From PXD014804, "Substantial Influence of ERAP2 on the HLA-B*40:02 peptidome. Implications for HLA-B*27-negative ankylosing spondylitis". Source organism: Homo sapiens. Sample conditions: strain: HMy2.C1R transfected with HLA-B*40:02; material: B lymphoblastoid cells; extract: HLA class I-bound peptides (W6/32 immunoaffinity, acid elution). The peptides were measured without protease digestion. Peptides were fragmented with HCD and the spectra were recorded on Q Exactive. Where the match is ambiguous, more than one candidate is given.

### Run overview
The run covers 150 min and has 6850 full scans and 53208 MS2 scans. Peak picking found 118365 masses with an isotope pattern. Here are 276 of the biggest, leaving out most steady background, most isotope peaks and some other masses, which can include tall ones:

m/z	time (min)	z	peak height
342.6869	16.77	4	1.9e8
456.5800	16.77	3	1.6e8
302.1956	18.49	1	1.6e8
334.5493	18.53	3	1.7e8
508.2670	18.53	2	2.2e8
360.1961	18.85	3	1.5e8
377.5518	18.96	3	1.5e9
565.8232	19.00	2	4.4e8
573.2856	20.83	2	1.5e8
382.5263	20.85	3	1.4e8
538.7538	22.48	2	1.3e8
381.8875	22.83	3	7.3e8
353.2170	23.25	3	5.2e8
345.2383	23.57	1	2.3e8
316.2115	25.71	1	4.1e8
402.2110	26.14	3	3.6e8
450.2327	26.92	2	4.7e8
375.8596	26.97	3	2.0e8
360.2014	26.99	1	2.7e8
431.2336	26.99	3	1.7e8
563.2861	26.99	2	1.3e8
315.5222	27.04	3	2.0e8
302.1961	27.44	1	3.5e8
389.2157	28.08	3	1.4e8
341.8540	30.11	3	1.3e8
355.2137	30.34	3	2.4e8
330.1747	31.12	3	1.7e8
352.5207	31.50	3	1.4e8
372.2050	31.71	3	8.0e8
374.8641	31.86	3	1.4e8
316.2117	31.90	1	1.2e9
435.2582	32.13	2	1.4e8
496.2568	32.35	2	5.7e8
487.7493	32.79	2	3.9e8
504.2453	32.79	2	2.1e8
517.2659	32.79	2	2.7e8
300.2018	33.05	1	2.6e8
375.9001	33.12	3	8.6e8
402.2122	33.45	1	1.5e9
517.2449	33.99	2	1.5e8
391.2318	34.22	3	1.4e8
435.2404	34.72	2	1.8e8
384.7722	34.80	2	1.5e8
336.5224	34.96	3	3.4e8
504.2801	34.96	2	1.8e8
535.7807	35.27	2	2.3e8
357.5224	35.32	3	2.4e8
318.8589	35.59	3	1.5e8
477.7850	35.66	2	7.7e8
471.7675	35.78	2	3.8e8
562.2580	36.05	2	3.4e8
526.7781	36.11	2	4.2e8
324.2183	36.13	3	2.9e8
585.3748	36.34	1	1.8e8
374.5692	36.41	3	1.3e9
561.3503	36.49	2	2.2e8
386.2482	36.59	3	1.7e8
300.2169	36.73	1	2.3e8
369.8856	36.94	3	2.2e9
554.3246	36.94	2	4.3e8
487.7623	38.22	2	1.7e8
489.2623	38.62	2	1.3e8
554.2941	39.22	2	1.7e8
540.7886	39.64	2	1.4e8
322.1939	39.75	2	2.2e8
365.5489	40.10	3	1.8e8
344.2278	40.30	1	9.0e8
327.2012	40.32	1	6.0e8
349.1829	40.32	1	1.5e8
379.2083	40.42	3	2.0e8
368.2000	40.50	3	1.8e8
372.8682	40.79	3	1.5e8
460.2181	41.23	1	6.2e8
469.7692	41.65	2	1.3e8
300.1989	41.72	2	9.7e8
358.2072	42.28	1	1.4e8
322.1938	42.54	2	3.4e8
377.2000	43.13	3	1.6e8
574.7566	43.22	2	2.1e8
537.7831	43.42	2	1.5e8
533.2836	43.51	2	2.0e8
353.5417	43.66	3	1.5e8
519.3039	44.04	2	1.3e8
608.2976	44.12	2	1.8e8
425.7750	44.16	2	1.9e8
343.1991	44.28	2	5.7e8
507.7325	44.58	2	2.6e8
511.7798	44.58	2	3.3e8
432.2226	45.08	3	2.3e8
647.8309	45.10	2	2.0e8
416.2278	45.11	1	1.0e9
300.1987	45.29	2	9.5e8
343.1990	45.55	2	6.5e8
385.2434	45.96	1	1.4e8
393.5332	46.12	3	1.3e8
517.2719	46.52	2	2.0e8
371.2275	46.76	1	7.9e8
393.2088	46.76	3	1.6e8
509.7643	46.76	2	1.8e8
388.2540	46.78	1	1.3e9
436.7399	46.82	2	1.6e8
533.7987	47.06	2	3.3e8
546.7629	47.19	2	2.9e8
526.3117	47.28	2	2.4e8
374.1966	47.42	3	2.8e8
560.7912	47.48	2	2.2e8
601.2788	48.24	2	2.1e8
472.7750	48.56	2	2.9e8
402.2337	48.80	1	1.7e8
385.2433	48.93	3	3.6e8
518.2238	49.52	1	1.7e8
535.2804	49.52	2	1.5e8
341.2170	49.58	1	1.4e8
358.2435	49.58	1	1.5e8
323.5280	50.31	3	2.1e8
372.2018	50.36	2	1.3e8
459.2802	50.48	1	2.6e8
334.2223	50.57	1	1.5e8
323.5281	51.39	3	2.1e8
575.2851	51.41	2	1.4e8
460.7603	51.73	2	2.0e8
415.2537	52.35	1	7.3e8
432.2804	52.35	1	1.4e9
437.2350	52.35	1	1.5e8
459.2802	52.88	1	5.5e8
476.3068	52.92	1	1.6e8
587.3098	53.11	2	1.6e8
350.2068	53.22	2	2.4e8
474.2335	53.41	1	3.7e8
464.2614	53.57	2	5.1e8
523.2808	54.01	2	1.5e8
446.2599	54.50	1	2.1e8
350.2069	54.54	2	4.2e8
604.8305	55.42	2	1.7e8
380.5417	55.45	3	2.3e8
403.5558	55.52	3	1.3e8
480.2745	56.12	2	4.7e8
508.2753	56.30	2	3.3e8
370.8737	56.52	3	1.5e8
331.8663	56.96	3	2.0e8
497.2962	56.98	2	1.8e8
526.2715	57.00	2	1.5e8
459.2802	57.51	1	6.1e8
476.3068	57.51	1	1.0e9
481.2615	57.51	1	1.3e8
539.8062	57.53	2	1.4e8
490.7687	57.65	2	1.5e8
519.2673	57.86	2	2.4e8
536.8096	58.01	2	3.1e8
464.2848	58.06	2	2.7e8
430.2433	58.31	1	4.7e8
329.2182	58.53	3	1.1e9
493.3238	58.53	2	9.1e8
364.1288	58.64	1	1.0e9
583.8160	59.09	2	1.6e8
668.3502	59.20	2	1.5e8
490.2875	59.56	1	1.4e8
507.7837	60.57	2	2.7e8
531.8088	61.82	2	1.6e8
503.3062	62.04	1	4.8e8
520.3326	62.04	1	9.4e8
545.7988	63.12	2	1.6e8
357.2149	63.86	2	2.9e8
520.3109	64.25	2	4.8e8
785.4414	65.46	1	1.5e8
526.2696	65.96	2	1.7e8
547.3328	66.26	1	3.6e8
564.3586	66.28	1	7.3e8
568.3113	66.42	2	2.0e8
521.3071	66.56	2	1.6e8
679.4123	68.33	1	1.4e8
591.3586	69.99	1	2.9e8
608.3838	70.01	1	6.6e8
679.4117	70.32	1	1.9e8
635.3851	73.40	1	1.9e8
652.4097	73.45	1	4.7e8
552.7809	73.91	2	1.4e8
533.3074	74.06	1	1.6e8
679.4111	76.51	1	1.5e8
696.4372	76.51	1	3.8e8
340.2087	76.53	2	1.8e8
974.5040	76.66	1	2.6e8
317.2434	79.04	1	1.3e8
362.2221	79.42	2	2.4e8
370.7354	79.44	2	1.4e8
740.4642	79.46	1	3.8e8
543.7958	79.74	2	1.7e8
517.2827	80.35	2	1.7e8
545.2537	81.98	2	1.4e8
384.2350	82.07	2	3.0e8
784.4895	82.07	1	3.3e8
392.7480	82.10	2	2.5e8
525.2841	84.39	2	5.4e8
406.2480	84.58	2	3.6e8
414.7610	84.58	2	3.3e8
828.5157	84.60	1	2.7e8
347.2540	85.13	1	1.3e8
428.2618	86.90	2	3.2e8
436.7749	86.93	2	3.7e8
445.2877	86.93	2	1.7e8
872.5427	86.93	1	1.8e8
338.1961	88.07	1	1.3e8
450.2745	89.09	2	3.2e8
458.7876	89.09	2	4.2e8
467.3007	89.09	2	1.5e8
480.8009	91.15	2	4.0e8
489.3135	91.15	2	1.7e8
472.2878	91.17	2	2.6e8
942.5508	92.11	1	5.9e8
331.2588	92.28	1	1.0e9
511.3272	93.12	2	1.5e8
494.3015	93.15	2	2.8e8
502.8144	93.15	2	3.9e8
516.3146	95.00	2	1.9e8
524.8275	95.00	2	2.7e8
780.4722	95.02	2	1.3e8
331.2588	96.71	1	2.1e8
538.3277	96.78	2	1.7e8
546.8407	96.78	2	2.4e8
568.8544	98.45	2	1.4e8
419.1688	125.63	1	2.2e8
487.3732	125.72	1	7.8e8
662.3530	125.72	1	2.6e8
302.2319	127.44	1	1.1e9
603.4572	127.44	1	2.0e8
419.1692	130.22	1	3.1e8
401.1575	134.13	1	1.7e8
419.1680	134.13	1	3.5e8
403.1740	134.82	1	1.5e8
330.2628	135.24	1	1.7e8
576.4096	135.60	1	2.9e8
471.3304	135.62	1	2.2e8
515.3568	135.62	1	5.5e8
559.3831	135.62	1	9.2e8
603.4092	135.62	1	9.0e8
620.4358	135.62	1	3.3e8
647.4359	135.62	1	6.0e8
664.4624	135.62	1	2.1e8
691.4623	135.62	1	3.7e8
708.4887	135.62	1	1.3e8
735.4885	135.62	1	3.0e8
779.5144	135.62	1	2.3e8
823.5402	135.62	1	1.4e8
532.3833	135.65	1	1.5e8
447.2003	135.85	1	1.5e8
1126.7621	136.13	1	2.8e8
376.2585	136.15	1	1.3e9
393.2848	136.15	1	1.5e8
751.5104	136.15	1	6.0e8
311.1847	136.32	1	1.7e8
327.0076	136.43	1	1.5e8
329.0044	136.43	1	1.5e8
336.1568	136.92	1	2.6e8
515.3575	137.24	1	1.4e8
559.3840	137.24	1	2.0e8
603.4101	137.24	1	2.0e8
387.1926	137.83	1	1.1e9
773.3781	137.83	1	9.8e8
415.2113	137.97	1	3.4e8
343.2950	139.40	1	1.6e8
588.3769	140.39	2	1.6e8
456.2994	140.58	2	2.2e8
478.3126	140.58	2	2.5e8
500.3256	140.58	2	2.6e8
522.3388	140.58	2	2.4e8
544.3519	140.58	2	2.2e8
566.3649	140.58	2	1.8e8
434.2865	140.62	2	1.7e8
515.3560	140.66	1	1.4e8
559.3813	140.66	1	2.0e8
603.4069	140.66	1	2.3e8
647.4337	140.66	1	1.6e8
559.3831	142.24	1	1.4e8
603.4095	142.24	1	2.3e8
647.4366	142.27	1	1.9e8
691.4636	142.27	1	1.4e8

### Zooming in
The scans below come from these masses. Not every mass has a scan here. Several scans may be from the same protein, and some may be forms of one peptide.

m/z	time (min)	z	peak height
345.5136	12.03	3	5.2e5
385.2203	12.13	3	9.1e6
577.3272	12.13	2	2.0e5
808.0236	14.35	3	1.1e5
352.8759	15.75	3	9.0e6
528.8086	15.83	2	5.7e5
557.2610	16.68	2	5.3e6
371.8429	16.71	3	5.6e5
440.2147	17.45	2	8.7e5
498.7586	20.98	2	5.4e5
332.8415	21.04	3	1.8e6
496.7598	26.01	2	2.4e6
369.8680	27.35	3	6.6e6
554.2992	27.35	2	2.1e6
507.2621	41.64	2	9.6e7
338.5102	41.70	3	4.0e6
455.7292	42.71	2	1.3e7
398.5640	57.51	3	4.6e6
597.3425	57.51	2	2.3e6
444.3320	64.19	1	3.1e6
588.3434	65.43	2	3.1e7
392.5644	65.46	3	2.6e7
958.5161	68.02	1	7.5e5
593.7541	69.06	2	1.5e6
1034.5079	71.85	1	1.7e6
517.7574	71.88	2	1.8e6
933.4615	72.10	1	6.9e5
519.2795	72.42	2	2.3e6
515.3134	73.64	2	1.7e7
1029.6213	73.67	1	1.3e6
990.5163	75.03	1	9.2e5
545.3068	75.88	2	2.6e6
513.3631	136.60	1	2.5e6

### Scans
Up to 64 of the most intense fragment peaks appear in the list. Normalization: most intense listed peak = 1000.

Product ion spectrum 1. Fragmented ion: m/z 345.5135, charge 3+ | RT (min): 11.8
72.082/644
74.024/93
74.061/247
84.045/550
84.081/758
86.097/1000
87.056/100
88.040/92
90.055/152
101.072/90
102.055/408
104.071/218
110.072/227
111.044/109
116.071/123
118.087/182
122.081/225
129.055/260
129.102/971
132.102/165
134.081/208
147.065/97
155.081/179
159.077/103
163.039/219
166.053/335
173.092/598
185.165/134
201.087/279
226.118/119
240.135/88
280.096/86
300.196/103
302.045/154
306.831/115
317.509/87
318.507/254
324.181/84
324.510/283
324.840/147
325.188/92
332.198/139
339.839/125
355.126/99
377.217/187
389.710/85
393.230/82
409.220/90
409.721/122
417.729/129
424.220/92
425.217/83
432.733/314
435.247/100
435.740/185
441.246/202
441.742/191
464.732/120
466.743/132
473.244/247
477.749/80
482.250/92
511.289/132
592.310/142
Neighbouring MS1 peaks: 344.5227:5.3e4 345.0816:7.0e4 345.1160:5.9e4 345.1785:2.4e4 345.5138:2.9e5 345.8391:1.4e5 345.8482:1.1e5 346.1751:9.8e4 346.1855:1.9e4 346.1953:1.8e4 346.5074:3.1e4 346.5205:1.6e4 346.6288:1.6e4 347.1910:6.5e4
Call: AENKAKINM[+15.9949] [good]
From: G2/mitotic-specific cyclin-B1 (CCNB1, P14635)
Matched peaks: [(84.045, "imm. E-H2O"), (84.081, "imm. K-NH3"), (86.097, "imm. L/I"), (87.056, "imm. N"), (102.055, "imm. E"), (166.053, "y1"), (173.092, "a2"), (201.087, "b2"), (280.096, "y2"), (324.181, "p-CH4SO³⁺"), (339.839, "p-NH3³⁺"), (417.729, "y7²⁺"), (425.217, "b4-H2O"), (435.247, "b8²⁺"), (473.244, "y8-H2O²⁺"), (482.250, "y8²⁺"), (592.310, "y5")]

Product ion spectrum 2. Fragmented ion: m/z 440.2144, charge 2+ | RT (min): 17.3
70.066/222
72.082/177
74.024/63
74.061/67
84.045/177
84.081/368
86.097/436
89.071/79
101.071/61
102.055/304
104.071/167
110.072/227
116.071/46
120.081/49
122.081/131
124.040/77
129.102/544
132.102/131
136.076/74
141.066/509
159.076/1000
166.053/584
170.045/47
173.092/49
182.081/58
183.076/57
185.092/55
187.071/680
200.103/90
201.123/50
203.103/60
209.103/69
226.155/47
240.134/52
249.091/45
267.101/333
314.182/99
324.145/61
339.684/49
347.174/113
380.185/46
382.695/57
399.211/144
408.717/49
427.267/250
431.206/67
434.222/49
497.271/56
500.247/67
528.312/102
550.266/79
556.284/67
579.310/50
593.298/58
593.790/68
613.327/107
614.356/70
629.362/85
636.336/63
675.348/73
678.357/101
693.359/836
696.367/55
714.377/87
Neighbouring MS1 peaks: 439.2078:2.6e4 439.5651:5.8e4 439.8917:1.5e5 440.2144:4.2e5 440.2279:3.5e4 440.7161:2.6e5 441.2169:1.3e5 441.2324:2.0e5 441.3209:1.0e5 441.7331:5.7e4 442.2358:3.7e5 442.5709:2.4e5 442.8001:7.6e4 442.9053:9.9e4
Call: GEGGKAITM[+15.9949] [firm]
From: Midasin (MDN1, Q9NU22)
Matched peaks: [(74.061, "imm. T"), (84.045, "imm. E-H2O"), (84.081, "imm. K-NH3"), (86.097, "imm. L/I"), (102.055, "imm. E"), (159.076, "a2"), (166.053, "y1"), (187.071, "b2"), (203.103, "y2-CH4SO"), (249.091, "y2-H2O"), (267.101, "y2"), (314.182, "GGKA internal"), (380.185, "y3"), (431.206, "p-H2O²⁺"), (500.247, "b6"), (613.327, "b7"), (629.362, "y7-CH4SO"), (636.336, "y6"), (675.348, "y7-H2O"), (693.359, "y7"), (696.367, "b8-H2O"), (714.377, "b8")]

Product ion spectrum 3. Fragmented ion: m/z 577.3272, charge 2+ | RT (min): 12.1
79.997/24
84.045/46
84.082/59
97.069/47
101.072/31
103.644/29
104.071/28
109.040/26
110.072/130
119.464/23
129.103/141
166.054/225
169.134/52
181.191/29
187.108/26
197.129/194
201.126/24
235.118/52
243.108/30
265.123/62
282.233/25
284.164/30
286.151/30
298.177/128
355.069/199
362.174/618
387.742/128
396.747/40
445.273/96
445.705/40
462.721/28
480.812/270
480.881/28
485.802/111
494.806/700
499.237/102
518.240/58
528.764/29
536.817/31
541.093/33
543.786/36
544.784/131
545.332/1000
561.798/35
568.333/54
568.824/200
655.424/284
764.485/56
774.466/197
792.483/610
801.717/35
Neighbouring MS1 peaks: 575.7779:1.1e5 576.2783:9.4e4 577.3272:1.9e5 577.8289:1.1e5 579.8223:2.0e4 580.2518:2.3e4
Call: REKLKHPVM[+15.9949] [firm]
From: Proton-activated chloride channel (PACC1, Q9H813)
Matched peaks: [(84.045, "imm. E-H2O"), (84.082, "imm. K-NH3"), (110.072, "imm. H"), (166.054, "y1"), (169.134, "PV-CO internal"), (197.129, "PV internal"), (201.126, "y2-CH4SO"), (235.118, "HP internal"), (265.123, "y2"), (286.151, "b2"), (298.177, "y3-CH4SO"), (362.174, "y3"), (387.742, "b6-H2O²⁺"), (396.747, "b6²⁺"), (445.273, "b7²⁺"), (485.802, "b8-H2O²⁺"), (494.806, "b8²⁺"), (499.237, "y4"), (545.332, "p-CH4SO²⁺"), (568.333, "p-H2O²⁺"), (568.824, "p-NH3²⁺"), (655.424, "b5"), (764.485, "a6"), (774.466, "b6-H2O"), (792.483, "b6")]

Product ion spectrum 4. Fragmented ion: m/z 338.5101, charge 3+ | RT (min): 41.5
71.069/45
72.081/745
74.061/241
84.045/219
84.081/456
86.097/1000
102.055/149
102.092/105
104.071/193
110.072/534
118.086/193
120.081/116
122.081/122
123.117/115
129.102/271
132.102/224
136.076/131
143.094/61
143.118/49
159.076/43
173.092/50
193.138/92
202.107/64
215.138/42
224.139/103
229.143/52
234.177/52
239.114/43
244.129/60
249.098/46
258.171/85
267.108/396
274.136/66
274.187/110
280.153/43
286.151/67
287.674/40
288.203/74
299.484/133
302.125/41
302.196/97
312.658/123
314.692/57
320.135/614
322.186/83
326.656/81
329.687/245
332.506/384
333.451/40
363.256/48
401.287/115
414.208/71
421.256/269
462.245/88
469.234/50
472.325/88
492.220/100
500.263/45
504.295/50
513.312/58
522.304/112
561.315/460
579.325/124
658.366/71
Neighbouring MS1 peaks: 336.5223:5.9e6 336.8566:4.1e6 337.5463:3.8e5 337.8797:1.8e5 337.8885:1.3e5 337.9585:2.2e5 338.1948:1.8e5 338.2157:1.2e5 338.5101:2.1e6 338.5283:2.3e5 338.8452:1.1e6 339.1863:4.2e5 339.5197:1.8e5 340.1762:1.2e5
Call: HEAPGTFRV [firm]
From: E3 ubiquitin-protein ligase DTX3L (DTX3L, Q8TDB6)
Matched peaks: [(72.081, "imm. V"), (74.061, "imm. T"), (84.045, "imm. E-H2O"), (102.055, "imm. E"), (110.072, "imm. H"), (118.086, "y1"), (120.081, "imm. F"), (159.076, "GT internal"), (239.114, "a2"), (249.098, "b2-H2O"), (267.108, "b2"), (274.187, "y2"), (320.135, "b3-H2O"), (329.687, "y6-H2O²⁺"), (332.506, "p-H2O³⁺"), (421.256, "y3"), (462.245, "GTFR internal"), (492.220, "b5"), (504.295, "y4-H2O"), (522.304, "y4"), (561.315, "y5-H2O"), (579.325, "y5"), (658.366, "y6-H2O")]

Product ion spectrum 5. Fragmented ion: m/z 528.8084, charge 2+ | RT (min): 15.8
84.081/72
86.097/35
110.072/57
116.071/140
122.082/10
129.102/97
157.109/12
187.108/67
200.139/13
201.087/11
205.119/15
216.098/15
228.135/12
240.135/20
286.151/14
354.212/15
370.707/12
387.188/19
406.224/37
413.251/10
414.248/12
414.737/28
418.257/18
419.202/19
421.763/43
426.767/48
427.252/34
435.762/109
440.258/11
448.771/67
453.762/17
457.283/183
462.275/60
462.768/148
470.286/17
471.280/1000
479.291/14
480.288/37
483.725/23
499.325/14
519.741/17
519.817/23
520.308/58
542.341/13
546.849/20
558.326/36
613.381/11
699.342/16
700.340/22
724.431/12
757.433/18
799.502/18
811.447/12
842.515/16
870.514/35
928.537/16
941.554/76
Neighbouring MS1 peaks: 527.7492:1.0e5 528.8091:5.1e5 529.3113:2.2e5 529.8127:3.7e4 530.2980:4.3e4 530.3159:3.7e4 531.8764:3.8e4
Call: REKKTNLAP [good]
From: Replication termination factor 2 (RTF2, Q9BY42)
Matched peaks: [(84.081, "imm. K-NH3"), (86.097, "imm. L/I"), (116.071, "y1"), (187.108, "y2"), (200.139, "NL-CO internal"), (216.098, "TN internal"), (228.135, "NL internal"), (286.151, "b2"), (370.707, "b6-NH3²⁺"), (414.248, "b3"), (427.252, "b7-NH3²⁺"), (435.762, "b7²⁺"), (462.275, "b8-H2O²⁺"), (462.768, "b8-NH3²⁺"), (471.280, "b8²⁺"), (542.341, "b4"), (757.433, "b6"), (870.514, "b7"), (941.554, "b8")]

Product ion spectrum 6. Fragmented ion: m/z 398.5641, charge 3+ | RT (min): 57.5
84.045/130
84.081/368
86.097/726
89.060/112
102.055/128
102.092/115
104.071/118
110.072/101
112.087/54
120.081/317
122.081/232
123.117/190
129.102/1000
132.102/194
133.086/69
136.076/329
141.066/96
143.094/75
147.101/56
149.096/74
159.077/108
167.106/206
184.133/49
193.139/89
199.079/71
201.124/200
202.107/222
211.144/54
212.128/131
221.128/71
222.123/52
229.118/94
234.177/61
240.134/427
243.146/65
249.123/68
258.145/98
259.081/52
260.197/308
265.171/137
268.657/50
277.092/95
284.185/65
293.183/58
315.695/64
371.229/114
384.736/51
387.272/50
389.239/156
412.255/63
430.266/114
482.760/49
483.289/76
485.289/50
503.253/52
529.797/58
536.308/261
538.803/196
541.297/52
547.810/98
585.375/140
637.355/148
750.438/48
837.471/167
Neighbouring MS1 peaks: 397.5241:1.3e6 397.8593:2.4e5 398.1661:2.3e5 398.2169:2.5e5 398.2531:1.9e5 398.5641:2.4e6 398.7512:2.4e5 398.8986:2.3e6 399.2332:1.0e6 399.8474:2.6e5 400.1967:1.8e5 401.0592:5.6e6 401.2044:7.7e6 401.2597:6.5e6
Call: VEKSLTFEKL [firm]
From: Serpin B9 (SERPINB9, P50453)
Matched peaks: [(84.045, "imm. E-H2O"), (84.081, "imm. K-NH3"), (86.097, "imm. L/I"), (102.055, "imm. E"), (120.081, "imm. F"), (132.102, "y1"), (201.124, "a2"), (229.118, "b2"), (260.197, "y2"), (268.657, "y4²⁺"), (371.229, "y3-H2O"), (389.239, "y3"), (430.266, "KSLT internal"), (483.289, "y8²⁺"), (536.308, "y4"), (538.803, "y9-H2O²⁺"), (547.810, "y9²⁺"), (637.355, "y5"), (750.438, "y6"), (837.471, "y7")]

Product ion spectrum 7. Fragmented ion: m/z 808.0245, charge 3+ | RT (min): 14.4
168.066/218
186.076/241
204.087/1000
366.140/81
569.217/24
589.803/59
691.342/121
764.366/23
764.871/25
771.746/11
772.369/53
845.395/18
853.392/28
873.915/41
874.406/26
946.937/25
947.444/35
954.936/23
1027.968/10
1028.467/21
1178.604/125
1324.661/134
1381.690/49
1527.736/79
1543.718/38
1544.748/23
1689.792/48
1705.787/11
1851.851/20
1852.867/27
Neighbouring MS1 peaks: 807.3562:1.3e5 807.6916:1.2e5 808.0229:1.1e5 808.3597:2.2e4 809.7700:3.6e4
Call: no confident match

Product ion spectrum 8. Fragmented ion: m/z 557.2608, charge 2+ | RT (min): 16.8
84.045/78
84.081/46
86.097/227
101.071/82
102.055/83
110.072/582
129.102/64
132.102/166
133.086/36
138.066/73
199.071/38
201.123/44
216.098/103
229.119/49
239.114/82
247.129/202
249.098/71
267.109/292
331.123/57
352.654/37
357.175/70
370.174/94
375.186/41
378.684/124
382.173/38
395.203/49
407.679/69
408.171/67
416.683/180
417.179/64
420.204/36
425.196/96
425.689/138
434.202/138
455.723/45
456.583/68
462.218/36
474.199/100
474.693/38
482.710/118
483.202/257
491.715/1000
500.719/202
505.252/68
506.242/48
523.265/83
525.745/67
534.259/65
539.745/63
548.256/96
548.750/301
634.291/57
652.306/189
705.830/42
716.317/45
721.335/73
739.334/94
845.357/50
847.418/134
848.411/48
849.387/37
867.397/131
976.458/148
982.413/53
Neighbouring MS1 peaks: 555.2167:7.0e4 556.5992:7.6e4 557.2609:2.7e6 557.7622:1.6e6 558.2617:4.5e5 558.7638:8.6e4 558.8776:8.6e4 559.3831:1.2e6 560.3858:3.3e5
Call: HEKQESQDL [firm]
From: Nucleolar and spindle-associated protein 1 (NUSAP1, Q9BXS6)
Matched peaks: [(84.045, "imm. E-H2O"), (84.081, "imm. K-NH3"), (86.097, "imm. L/I"), (101.071, "imm. Q"), (102.055, "imm. E"), (110.072, "imm. H"), (132.102, "y1"), (216.098, "SQ internal"), (229.119, "y2-H2O"), (239.114, "a2"), (247.129, "y2"), (249.098, "b2-H2O"), (267.109, "b2"), (331.123, "SQD internal"), (357.175, "y3-H2O"), (370.174, "b6²⁺"), (375.186, "y3"), (395.203, "b3"), (425.196, "b7-H2O²⁺"), (425.689, "b7-NH3²⁺"), (434.202, "b7²⁺"), (462.218, "y4"), (482.710, "b8-H2O²⁺"), (483.202, "b8-NH3²⁺"), (491.715, "b8²⁺"), (505.252, "b4-H2O"), (523.265, "b4"), (548.256, "p-H2O²⁺"), (548.750, "p-NH3²⁺"), (634.291, "b5-H2O"), (652.306, "b5"), (739.334, "b6"), (847.418, "y7"), (849.387, "b7-H2O"), (867.397, "b7"), (976.458, "y8")]

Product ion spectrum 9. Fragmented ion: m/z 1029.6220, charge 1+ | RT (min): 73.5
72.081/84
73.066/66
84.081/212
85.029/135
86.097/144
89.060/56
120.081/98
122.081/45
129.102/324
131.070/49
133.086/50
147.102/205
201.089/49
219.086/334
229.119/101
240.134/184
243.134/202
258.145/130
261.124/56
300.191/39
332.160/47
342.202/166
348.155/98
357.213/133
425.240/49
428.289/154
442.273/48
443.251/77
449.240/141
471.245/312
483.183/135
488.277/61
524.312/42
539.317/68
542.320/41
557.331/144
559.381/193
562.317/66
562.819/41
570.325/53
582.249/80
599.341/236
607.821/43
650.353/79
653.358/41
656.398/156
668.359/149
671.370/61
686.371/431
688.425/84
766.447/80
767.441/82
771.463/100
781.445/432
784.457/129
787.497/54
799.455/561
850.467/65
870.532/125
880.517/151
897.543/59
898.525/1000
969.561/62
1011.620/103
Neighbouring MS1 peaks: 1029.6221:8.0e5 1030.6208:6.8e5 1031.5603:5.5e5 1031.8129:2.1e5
Call: LEVEKSLVL [firm]
From: Midasin (MDN1, Q9NU22)
Matched peaks: [(72.081, "imm. V"), (84.081, "imm. K-NH3"), (86.097, "imm. L/I"), (229.119, "EV internal"), (240.134, "EK-H2O internal"), (243.134, "b2"), (258.145, "EK internal"), (300.191, "SLV internal"), (342.202, "b3"), (357.213, "VEK internal"), (428.289, "KSLV internal"), (443.251, "a4"), (471.245, "b4"), (559.381, "y5"), (599.341, "b5"), (668.359, "b6-H2O"), (686.371, "b6"), (688.425, "y6"), (771.463, "a7"), (781.445, "b7-H2O"), (787.497, "y7"), (799.455, "b7"), (870.532, "a8"), (880.517, "b8-H2O"), (898.525, "b8")]

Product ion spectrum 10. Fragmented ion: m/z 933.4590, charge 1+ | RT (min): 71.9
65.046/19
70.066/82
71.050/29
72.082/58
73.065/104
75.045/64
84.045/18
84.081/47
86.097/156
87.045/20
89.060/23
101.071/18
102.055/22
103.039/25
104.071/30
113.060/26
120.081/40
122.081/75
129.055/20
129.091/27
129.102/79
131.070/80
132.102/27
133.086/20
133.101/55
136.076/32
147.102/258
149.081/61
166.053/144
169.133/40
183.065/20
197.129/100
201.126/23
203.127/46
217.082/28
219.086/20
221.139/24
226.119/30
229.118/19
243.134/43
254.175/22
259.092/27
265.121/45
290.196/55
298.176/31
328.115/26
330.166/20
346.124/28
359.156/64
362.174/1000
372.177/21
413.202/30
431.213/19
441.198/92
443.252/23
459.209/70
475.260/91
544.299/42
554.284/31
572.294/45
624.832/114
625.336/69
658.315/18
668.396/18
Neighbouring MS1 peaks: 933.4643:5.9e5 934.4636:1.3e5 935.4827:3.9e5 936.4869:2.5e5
Call: EESLLPVM[+15.9949] [firm]
From: G2/mitotic-specific cyclin-B1 (CCNB1, P14635)
Matched peaks: [(70.066, "imm. P"), (72.082, "imm. V"), (84.045, "imm. E-H2O"), (86.097, "imm. L/I"), (102.055, "a1"), (166.053, "y1"), (169.133, "PV-CO internal"), (197.129, "PV internal"), (217.082, "ES internal"), (259.092, "b2"), (265.121, "y2"), (298.176, "y3-CH4SO"), (330.166, "ESL internal"), (346.124, "b3"), (362.174, "y3"), (431.213, "a4"), (441.198, "b4-H2O"), (443.252, "ESLL internal"), (459.209, "b4"), (475.260, "y4"), (544.299, "a5"), (554.284, "b5-H2O"), (572.294, "b5")]

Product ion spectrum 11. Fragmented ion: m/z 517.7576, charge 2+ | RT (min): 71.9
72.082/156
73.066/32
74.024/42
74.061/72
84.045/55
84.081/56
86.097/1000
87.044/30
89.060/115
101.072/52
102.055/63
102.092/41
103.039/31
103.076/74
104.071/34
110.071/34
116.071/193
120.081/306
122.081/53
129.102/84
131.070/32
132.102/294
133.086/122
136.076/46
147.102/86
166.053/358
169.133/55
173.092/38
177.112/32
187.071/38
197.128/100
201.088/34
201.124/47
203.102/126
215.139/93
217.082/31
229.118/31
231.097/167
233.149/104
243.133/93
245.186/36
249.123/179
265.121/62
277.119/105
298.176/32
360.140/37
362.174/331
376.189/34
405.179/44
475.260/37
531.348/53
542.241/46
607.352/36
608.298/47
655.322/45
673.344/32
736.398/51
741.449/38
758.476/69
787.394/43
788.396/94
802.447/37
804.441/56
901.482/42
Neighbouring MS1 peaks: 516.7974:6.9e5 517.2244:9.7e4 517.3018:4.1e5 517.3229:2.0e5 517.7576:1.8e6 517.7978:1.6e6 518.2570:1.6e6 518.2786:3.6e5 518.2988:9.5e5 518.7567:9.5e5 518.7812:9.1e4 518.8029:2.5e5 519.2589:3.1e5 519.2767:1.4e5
Relative to scan 10, this peptide measures about 101.05 Da heavier. The peaks in common include that scan's y1, y2, y3 and y4. Shifted by that mass: scan 10's b2 to 360.140 (b3 here), b5 to 673.344 (b6 here).
Call: TEESLLPVM[+15.9949] [firm]
From: G2/mitotic-specific cyclin-B1 (CCNB1, P14635)
Matched peaks: [(72.082, "imm. V"), (74.061, "a1"), (84.045, "imm. E-H2O"), (86.097, "imm. L/I"), (102.055, "imm. E"), (166.053, "y1"), (169.133, "PV-CO internal"), (197.128, "PV internal"), (201.124, "y2-CH4SO"), (203.102, "a2"), (217.082, "ES internal"), (231.097, "b2"), (265.121, "y2"), (298.176, "y3-CH4SO"), (360.140, "b3"), (362.174, "y3"), (475.260, "y4"), (542.241, "b5-H2O"), (673.344, "b6")]

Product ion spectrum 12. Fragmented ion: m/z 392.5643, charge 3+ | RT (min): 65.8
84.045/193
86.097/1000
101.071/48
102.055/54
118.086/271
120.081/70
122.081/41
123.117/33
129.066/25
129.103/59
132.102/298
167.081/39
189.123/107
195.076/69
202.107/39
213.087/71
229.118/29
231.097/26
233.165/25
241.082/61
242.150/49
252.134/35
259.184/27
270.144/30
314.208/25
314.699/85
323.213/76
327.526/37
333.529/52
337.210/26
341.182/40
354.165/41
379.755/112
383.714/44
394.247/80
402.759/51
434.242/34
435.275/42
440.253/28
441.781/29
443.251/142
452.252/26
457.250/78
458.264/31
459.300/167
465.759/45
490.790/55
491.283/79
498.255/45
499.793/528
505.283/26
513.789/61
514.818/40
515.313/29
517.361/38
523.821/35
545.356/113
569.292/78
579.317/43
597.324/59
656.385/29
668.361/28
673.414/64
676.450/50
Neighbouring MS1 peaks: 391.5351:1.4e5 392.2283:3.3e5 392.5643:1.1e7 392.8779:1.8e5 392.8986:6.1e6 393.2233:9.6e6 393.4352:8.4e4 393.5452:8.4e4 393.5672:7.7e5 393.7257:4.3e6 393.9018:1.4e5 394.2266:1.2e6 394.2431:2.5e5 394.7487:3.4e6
Call: EELQKRFIL [firm]
From: Proteasome subunit beta type-2 (PSMB2, P49721)
Matched peaks: [(84.045, "imm. E-H2O"), (86.097, "imm. L/I"), (101.071, "imm. Q"), (102.055, "a1"), (120.081, "imm. F"), (132.102, "y1"), (231.097, "a2"), (241.082, "b2-H2O"), (242.150, "LQ internal"), (354.165, "b3-H2O"), (383.714, "b6-H2O²⁺"), (394.247, "y6-NH3²⁺"), (402.759, "y6²⁺"), (457.250, "b7-H2O²⁺"), (459.300, "y7²⁺"), (513.789, "b8-H2O²⁺"), (514.818, "y8-H2O²⁺"), (515.313, "y8-NH3²⁺"), (523.821, "y8²⁺"), (545.356, "KRFI internal"), (676.450, "y5")]

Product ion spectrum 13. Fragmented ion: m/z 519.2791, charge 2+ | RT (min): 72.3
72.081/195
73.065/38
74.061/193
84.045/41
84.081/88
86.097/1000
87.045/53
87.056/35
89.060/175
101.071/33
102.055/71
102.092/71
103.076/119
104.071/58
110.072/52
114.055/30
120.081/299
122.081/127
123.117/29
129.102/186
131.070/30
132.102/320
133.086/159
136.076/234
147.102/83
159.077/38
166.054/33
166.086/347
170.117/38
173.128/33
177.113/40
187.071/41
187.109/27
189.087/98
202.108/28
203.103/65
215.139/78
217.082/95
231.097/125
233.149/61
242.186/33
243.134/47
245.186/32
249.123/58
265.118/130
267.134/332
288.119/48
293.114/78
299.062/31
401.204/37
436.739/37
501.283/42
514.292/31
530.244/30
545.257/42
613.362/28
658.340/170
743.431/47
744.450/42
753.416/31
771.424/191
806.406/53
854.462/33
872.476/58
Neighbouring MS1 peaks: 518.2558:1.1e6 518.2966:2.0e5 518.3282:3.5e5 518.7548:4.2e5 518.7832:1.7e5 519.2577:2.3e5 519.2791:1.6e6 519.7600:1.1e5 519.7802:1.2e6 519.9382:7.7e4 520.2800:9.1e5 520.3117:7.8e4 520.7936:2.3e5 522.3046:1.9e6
Call: KETGELITF [firm]
From: Arginine-glutamic acid dipeptide repeats protein (RERE, Q9P2R6)
Matched peaks: [(74.061, "imm. T"), (84.045, "imm. E-H2O"), (84.081, "imm. K-NH3"), (86.097, "imm. L/I"), (102.055, "imm. E"), (120.081, "imm. F"), (166.086, "y1"), (249.123, "y2-H2O"), (267.134, "y2"), (288.119, "ETG internal"), (401.204, "TGEL internal"), (436.739, "b8²⁺"), (545.257, "b5"), (658.340, "b6"), (743.431, "a7"), (753.416, "b7-H2O"), (771.424, "b7"), (854.462, "b8-H2O"), (872.476, "b8")]

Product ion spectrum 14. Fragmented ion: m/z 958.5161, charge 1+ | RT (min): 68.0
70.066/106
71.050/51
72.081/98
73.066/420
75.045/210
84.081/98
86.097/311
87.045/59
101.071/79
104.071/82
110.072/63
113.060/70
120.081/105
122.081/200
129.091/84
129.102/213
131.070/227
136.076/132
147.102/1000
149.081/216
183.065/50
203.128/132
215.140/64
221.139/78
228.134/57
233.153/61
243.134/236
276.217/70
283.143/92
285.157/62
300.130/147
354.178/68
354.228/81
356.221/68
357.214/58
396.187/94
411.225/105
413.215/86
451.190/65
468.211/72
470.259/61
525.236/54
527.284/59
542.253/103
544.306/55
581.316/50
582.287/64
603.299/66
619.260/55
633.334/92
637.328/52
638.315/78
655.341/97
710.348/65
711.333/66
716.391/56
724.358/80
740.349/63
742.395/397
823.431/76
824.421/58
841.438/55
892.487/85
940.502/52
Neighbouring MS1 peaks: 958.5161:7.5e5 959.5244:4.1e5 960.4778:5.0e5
Call: IEINGQSVV [good]
From: Amyloid-beta A4 precursor protein-binding family A member 3 (APBA3, O96018) (or a close relative)
Matched peaks: [(72.081, "imm. V"), (86.097, "imm. L/I"), (101.071, "imm. Q"), (215.140, "a2"), (243.134, "b2"), (285.157, "ING internal"), (300.130, "NGQ internal"), (356.221, "b3"), (413.215, "INGQ internal"), (470.259, "b4"), (527.284, "b5"), (603.299, "y6"), (637.328, "b6-H2O"), (638.315, "b6-NH3"), (655.341, "b6"), (716.391, "y7"), (724.358, "b7-H2O"), (823.431, "b8-H2O"), (824.421, "b8-NH3"), (841.438, "b8"), (940.502, "p-H2O")]

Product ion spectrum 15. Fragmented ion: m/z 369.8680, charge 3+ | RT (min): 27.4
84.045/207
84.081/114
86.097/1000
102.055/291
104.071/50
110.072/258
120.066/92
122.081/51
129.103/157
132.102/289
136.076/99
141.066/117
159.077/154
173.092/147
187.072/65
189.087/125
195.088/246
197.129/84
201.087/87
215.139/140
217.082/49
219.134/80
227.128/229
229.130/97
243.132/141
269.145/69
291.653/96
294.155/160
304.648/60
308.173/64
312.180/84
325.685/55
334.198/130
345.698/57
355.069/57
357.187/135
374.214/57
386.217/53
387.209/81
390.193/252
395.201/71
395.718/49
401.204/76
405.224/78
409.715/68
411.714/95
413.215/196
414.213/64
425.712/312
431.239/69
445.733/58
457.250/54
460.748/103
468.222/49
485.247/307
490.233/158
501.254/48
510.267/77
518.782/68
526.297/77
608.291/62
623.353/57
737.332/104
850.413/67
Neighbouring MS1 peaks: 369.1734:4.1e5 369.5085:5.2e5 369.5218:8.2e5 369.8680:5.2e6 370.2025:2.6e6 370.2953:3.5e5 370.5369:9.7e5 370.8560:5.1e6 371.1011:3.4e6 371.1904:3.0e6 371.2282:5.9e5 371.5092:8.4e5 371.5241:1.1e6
Call: AERQPLGHVT [firm]
From: Nucleolar and spindle-associated protein 1 (NUSAP1, Q9BXS6)
Matched peaks: [(84.045, "imm. E-H2O"), (86.097, "imm. L/I"), (102.055, "y1-H2O"), (110.072, "imm. H"), (120.066, "y1"), (173.092, "a2"), (201.087, "b2"), (219.134, "y2"), (291.653, "b5²⁺"), (294.155, "GHV internal"), (308.173, "LGH internal"), (312.180, "y6²⁺"), (357.187, "b3"), (395.201, "y4-H2O"), (405.224, "PLGH internal"), (413.215, "y4"), (457.250, "a4"), (468.222, "b4-NH3"), (485.247, "b4"), (510.267, "y9-NH3²⁺"), (518.782, "y9²⁺"), (526.297, "y5"), (623.353, "y6")]

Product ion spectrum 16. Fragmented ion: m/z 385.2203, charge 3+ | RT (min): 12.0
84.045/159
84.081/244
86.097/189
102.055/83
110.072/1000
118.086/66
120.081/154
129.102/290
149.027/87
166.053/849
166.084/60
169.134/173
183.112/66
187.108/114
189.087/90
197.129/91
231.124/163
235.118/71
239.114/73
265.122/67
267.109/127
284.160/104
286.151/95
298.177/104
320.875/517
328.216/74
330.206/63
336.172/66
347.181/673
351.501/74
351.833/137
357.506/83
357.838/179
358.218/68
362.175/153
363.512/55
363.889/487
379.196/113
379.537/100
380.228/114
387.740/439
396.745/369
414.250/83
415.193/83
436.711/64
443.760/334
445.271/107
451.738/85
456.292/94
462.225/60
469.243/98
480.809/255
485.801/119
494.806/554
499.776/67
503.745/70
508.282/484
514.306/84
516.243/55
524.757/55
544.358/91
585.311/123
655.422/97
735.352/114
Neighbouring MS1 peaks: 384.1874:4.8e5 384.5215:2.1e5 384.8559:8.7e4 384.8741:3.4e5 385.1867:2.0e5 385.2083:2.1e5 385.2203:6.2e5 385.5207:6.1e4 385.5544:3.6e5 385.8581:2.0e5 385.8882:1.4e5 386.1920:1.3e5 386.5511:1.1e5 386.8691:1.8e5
The same neutral mass as scan 3, at another charge and at about the same time. Shared peaks include scan 3's b2, b5, b6²⁺, b7²⁺, b8²⁺, y1, y2 and y3.
Call: REKLKHPVM[+15.9949] [firm]
From: Proton-activated chloride channel (PACC1, Q9H813)
Matched peaks: [(84.045, "imm. E-H2O"), (84.081, "imm. K-NH3"), (86.097, "imm. L/I"), (102.055, "imm. E"), (110.072, "imm. H"), (166.053, "y1"), (265.122, "y2"), (286.151, "b2"), (298.177, "y3-CH4SO"), (328.216, "b5²⁺"), (362.175, "y3"), (363.889, "p-CH4SO³⁺"), (387.740, "b6-H2O²⁺"), (396.745, "b6²⁺"), (414.250, "b3"), (445.271, "b7²⁺"), (485.801, "b8-H2O²⁺"), (494.806, "b8²⁺"), (655.422, "b5")]

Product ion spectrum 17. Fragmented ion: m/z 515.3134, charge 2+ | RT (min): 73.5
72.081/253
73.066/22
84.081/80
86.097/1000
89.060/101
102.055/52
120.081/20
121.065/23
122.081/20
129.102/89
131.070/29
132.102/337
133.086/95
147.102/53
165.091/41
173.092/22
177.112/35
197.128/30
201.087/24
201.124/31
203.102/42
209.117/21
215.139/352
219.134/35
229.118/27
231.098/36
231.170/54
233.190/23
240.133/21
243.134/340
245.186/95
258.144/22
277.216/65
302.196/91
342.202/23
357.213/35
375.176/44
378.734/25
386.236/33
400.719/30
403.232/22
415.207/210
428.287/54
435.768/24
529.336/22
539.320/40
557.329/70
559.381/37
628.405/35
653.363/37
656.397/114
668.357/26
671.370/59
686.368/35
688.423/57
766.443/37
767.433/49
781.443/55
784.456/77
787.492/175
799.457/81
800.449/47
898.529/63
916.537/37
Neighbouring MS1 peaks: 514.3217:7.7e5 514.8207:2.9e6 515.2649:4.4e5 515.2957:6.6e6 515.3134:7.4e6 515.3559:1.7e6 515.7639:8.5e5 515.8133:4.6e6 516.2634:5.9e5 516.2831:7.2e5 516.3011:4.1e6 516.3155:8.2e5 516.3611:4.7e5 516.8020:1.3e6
Same neutral mass as scan 9, in a different charge state and at about the same time. The peaks in common include scan 9's b2, b3, b6, b7, b8, y5, y6 and y7.
Call: LEVEKSLVL [firm]
From: Midasin (MDN1, Q9NU22)
Matched peaks: [(72.081, "imm. V"), (84.081, "imm. K-NH3"), (86.097, "imm. L/I"), (102.055, "imm. E"), (132.102, "y1"), (201.124, "SL internal"), (215.139, "a2"), (229.118, "EV internal"), (231.170, "y2"), (240.133, "EK-H2O internal"), (243.134, "b2"), (258.144, "EK internal"), (342.202, "b3"), (357.213, "VEK internal"), (428.287, "KSLV internal"), (559.381, "y5"), (668.357, "b6-H2O"), (686.368, "b6"), (688.423, "y6"), (781.443, "b7-H2O"), (787.492, "y7"), (799.457, "b7"), (898.529, "b8"), (916.537, "y8")]

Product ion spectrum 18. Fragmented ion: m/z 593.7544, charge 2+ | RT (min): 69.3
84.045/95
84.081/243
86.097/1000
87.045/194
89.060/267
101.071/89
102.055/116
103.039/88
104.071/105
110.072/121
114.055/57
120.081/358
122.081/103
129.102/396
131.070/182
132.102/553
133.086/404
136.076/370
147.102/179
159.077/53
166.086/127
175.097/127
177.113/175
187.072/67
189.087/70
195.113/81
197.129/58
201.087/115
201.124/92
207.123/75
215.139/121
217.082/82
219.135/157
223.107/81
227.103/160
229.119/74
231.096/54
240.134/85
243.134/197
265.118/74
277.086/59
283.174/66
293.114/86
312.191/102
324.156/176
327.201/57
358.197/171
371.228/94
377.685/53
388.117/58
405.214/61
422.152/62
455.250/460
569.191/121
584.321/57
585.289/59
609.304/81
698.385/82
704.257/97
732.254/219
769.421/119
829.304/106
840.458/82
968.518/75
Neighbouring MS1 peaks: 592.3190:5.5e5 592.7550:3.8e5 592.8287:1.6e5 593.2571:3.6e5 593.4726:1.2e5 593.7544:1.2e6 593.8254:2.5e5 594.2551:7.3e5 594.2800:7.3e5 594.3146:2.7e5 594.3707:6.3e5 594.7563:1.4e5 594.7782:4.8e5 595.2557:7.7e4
Call: YEEM[+15.9949]YPPEI [firm]
From: G2/mitotic-specific cyclin-B1 (CCNB1, P14635)
Matched peaks: [(84.045, "imm. E-H2O"), (86.097, "imm. L/I"), (102.055, "imm. E"), (132.102, "y1"), (136.076, "imm. Y"), (243.134, "y2-H2O"), (265.118, "a2"), (293.114, "b2"), (324.156, "PPE internal"), (358.197, "y3"), (422.152, "b3"), (455.250, "y4"), (569.191, "b4"), (704.257, "a5"), (732.254, "b5"), (829.304, "b6")]

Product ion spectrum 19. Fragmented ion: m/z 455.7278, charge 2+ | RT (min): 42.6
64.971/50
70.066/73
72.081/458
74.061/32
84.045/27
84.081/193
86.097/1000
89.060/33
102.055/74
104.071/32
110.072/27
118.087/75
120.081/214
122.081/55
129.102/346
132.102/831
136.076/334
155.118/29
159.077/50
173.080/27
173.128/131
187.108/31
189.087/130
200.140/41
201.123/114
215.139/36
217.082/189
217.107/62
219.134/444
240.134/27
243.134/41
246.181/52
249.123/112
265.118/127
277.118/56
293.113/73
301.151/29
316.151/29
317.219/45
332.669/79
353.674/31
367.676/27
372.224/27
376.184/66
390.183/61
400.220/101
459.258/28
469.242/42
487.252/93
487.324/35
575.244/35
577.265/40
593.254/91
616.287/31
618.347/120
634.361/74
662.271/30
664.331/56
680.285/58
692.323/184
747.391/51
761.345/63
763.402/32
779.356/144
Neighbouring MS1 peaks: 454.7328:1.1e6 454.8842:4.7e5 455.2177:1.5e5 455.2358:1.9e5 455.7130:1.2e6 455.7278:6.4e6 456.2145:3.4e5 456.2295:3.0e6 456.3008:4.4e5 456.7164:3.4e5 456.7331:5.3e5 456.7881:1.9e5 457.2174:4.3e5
Call: YEKGDVSL [firm]
From: F-box only protein 46 (FBXO46, Q6PJ61)
Matched peaks: [(72.081, "imm. V"), (84.045, "imm. E-H2O"), (84.081, "imm. K-NH3"), (86.097, "imm. L/I"), (102.055, "imm. E"), (132.102, "y1"), (136.076, "imm. Y"), (187.108, "VS internal"), (201.123, "y2-H2O"), (219.134, "y2"), (265.118, "a2"), (293.113, "b2"), (301.151, "KGD internal"), (390.183, "b7²⁺"), (400.220, "KGDV internal"), (575.244, "b5-H2O"), (593.254, "b5"), (618.347, "y6"), (664.331, "a6"), (692.323, "b6"), (747.391, "y7"), (761.345, "b7-H2O"), (779.356, "b7")]
Looks chimeric with: FEM[+15.9949]AVAKV, charge 2, m/z 455.74; its peaks: y1 118.087, y2 246.181, b2 277.118, y3 317.219, y5 487.324, y6 634.361, y7 763.402

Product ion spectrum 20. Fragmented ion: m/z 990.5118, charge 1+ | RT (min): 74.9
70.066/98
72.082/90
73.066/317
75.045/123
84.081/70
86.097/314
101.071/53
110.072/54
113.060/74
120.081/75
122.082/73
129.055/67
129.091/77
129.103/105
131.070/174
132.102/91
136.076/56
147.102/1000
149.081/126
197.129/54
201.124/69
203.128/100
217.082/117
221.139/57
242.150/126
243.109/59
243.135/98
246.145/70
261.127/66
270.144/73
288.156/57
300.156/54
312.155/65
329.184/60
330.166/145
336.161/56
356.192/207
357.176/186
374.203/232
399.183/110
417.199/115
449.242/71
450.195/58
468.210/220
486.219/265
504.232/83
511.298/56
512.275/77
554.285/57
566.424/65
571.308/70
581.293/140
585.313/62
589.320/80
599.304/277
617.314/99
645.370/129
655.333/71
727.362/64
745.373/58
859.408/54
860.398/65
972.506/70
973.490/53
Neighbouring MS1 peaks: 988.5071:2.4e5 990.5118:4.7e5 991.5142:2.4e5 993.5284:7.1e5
Call: SELSSIQNL [firm]
From: Midasin (MDN1, Q9NU22)
Matched peaks: [(86.097, "imm. L/I"), (101.071, "imm. Q"), (132.102, "y1"), (217.082, "b2"), (246.145, "y2"), (270.144, "LSS-H2O internal"), (288.156, "LSS internal"), (329.184, "SIQ internal"), (330.166, "b3"), (356.192, "y3-H2O"), (374.203, "y3"), (399.183, "b4-H2O"), (417.199, "b4"), (486.219, "b5-H2O"), (504.232, "b5"), (589.320, "a6"), (599.304, "b6-H2O"), (617.314, "b6"), (727.362, "b7-H2O"), (745.373, "b7"), (859.408, "b8"), (972.506, "p-H2O"), (973.490, "p-NH3")]

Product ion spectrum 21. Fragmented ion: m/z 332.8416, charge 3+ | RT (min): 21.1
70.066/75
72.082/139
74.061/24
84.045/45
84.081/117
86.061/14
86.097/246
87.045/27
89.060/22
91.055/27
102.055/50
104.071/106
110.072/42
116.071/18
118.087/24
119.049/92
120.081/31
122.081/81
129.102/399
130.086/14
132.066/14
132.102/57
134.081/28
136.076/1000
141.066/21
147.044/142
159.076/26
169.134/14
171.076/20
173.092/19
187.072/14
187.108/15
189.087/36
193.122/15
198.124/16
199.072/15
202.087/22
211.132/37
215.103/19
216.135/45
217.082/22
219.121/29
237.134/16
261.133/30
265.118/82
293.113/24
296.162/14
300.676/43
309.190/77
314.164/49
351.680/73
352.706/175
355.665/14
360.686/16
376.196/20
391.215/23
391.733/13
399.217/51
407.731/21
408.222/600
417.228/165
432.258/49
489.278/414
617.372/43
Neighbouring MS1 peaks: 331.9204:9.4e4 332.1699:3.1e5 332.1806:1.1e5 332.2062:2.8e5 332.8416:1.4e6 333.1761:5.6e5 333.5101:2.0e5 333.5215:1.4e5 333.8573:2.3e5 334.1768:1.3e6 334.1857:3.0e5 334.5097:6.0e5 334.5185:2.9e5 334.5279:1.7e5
Call: YESKGSRGL [firm]
From: FAD-dependent oxidoreductase domain-containing protein 2 (FOXRED2, Q8IWF2)
Matched peaks: [(84.045, "imm. E-H2O"), (84.081, "imm. K-NH3"), (86.097, "imm. L/I"), (102.055, "imm. E"), (132.102, "y1"), (136.076, "imm. Y"), (189.087, "ES-CO internal"), (198.124, "SK-H2O internal"), (199.072, "ES-H2O internal"), (216.135, "SK internal"), (217.082, "ES internal"), (265.118, "a2"), (293.113, "b2"), (300.676, "y6-NH3²⁺"), (309.190, "y6²⁺"), (352.706, "y7²⁺"), (408.222, "y8-H2O²⁺"), (417.228, "y8²⁺"), (432.258, "y4"), (489.278, "y5"), (617.372, "y6")]

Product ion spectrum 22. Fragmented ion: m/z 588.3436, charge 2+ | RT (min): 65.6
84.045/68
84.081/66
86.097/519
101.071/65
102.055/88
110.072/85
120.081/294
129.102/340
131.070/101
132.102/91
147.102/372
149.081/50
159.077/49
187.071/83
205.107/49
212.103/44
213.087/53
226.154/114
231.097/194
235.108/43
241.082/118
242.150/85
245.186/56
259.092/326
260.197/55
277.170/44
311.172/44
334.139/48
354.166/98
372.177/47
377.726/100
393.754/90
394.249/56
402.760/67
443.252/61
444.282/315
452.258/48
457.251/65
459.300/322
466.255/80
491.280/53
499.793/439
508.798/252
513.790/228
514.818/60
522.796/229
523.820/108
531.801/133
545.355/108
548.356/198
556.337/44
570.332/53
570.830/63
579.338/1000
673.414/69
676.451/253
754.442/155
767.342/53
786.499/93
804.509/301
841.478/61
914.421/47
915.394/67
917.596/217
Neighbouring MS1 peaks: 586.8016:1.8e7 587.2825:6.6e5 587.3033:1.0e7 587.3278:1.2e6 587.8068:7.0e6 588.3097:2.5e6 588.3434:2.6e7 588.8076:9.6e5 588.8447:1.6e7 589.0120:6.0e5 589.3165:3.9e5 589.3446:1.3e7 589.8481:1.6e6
The same neutral mass as scan 12, in a different charge state and at about the same time. Recurring here: that scan's y1, y5, y6²⁺, y7²⁺ and y8²⁺.
Call: EELQKRFIL [firm]
From: Proteasome subunit beta type-2 (PSMB2, P49721)
Matched peaks: [(84.045, "imm. E-H2O"), (84.081, "imm. K-NH3"), (86.097, "imm. L/I"), (101.071, "imm. Q"), (102.055, "a1"), (120.081, "imm. F"), (132.102, "y1"), (231.097, "a2"), (241.082, "b2-H2O"), (242.150, "LQ internal"), (245.186, "y2"), (259.092, "b2"), (354.166, "b3-H2O"), (372.177, "b3"), (394.249, "y6-NH3²⁺"), (402.760, "y6²⁺"), (457.251, "b7-H2O²⁺"), (459.300, "y7²⁺"), (466.255, "b7²⁺"), (513.790, "b8-H2O²⁺"), (514.818, "y8-H2O²⁺"), (522.796, "b8²⁺"), (523.820, "y8²⁺"), (545.355, "KRFI internal"), (548.356, "y4"), (579.338, "p-H2O²⁺"), (676.451, "y5"), (804.509, "y6"), (917.596, "y7")]

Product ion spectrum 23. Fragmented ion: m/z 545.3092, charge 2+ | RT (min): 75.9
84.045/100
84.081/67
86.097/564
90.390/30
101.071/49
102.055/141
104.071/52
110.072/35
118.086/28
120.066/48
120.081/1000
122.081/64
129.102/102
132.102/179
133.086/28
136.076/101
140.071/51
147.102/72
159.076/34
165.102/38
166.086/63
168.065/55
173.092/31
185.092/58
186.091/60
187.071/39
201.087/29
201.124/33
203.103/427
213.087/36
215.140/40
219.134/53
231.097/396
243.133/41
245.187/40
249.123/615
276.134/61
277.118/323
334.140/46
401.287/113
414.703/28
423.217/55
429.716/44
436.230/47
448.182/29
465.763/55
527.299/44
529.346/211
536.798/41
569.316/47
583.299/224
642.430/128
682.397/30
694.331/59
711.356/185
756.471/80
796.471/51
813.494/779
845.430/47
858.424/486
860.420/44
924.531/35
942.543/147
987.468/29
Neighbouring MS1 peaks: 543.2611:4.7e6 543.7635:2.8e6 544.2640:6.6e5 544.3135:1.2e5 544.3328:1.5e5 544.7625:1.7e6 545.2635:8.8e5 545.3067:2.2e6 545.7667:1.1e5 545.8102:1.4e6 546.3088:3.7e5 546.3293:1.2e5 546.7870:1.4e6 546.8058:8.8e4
Call: FEGNLQRIL [firm]
From: Glutamine-dependent NAD(+) synthetase (NADSYN1, Q6IA69)
Matched peaks: [(84.045, "imm. E-H2O"), (86.097, "imm. L/I"), (101.071, "imm. Q"), (102.055, "imm. E"), (120.081, "imm. F"), (132.102, "y1"), (159.076, "EG-CO internal"), (187.071, "EG internal"), (245.187, "y2"), (249.123, "a2"), (277.118, "b2"), (334.140, "b3"), (401.287, "y3"), (414.703, "b7-NH3²⁺"), (423.217, "b7²⁺"), (448.182, "b4"), (529.346, "y4"), (536.798, "p-NH3²⁺"), (642.430, "y5"), (756.471, "y6"), (796.471, "y7-NH3"), (813.494, "y7"), (845.430, "b7"), (924.531, "y8-H2O"), (942.543, "y8")]

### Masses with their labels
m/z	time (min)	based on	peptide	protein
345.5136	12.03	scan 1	AENKAKINM[+15.9949]	CCNB1
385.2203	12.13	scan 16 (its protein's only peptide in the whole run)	REKLKHPVM[+15.9949]	PACC1 (rests on one peptide)
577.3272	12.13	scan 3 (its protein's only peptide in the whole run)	REKLKHPVM[+15.9949]	PACC1 (rests on one peptide)
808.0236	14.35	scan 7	no label	-
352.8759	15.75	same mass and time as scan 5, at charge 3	REKKTNLAP	RTF2
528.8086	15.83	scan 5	REKKTNLAP	RTF2
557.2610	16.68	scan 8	HEKQESQDL	NUSAP1
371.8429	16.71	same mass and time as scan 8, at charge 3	HEKQESQDL	NUSAP1
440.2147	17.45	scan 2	GEGGKAITM[+15.9949]	MDN1
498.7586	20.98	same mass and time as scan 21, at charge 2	YESKGSRGL	FOXRED2
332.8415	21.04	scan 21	YESKGSRGL	FOXRED2
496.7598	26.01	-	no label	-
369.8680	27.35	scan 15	AERQPLGHVT	NUSAP1
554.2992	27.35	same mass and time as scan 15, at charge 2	AERQPLGHVT	NUSAP1
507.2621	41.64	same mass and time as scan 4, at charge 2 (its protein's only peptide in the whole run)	HEAPGTFRV	DTX3L (rests on one peptide)
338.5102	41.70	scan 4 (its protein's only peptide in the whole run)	HEAPGTFRV	DTX3L (rests on one peptide)
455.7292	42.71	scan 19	YEKGDVSL	FBXO46
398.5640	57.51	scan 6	VEKSLTFEKL	SERPINB9
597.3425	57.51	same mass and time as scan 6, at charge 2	VEKSLTFEKL	SERPINB9
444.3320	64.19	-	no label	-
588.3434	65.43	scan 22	EELQKRFIL	PSMB2
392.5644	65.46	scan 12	EELQKRFIL	PSMB2
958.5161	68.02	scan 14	IEINGQSVV	APBA3 (or a close relative)
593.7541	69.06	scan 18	YEEM[+15.9949]YPPEI	CCNB1
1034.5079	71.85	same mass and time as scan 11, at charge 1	TEESLLPVM[+15.9949]	CCNB1
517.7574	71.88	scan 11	TEESLLPVM[+15.9949]	CCNB1
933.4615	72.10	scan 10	EESLLPVM[+15.9949]	CCNB1
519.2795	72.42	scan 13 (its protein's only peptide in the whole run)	KETGELITF	RERE (rests on one peptide)
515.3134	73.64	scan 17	LEVEKSLVL	MDN1
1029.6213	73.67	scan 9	LEVEKSLVL	MDN1
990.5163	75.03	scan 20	SELSSIQNL	MDN1
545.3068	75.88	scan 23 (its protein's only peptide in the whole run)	FEGNLQRIL	NADSYN1 (rests on one peptide)
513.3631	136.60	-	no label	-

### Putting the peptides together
- Scans 1, 10, 11 and 18: 4 peptides of G2/mitotic-specific cyclin-B1 (CCNB1, P14635). These scans cover residues 13-21, 258-266 and 372-380 of its 433 residues.
- Scans 2, 9, 17 and 20: 3 peptides of Midasin (MDN1, Q9NU22). These scans cover residues 1485-1493, 2160-2168 and 4010-4018 of its 5596 residues.
- Scans 8 and 15: 2 peptides of Nucleolar and spindle-associated protein 1 (NUSAP1, Q9BXS6). These scans cover residues 77-86 and 119-127 of its 441 residues.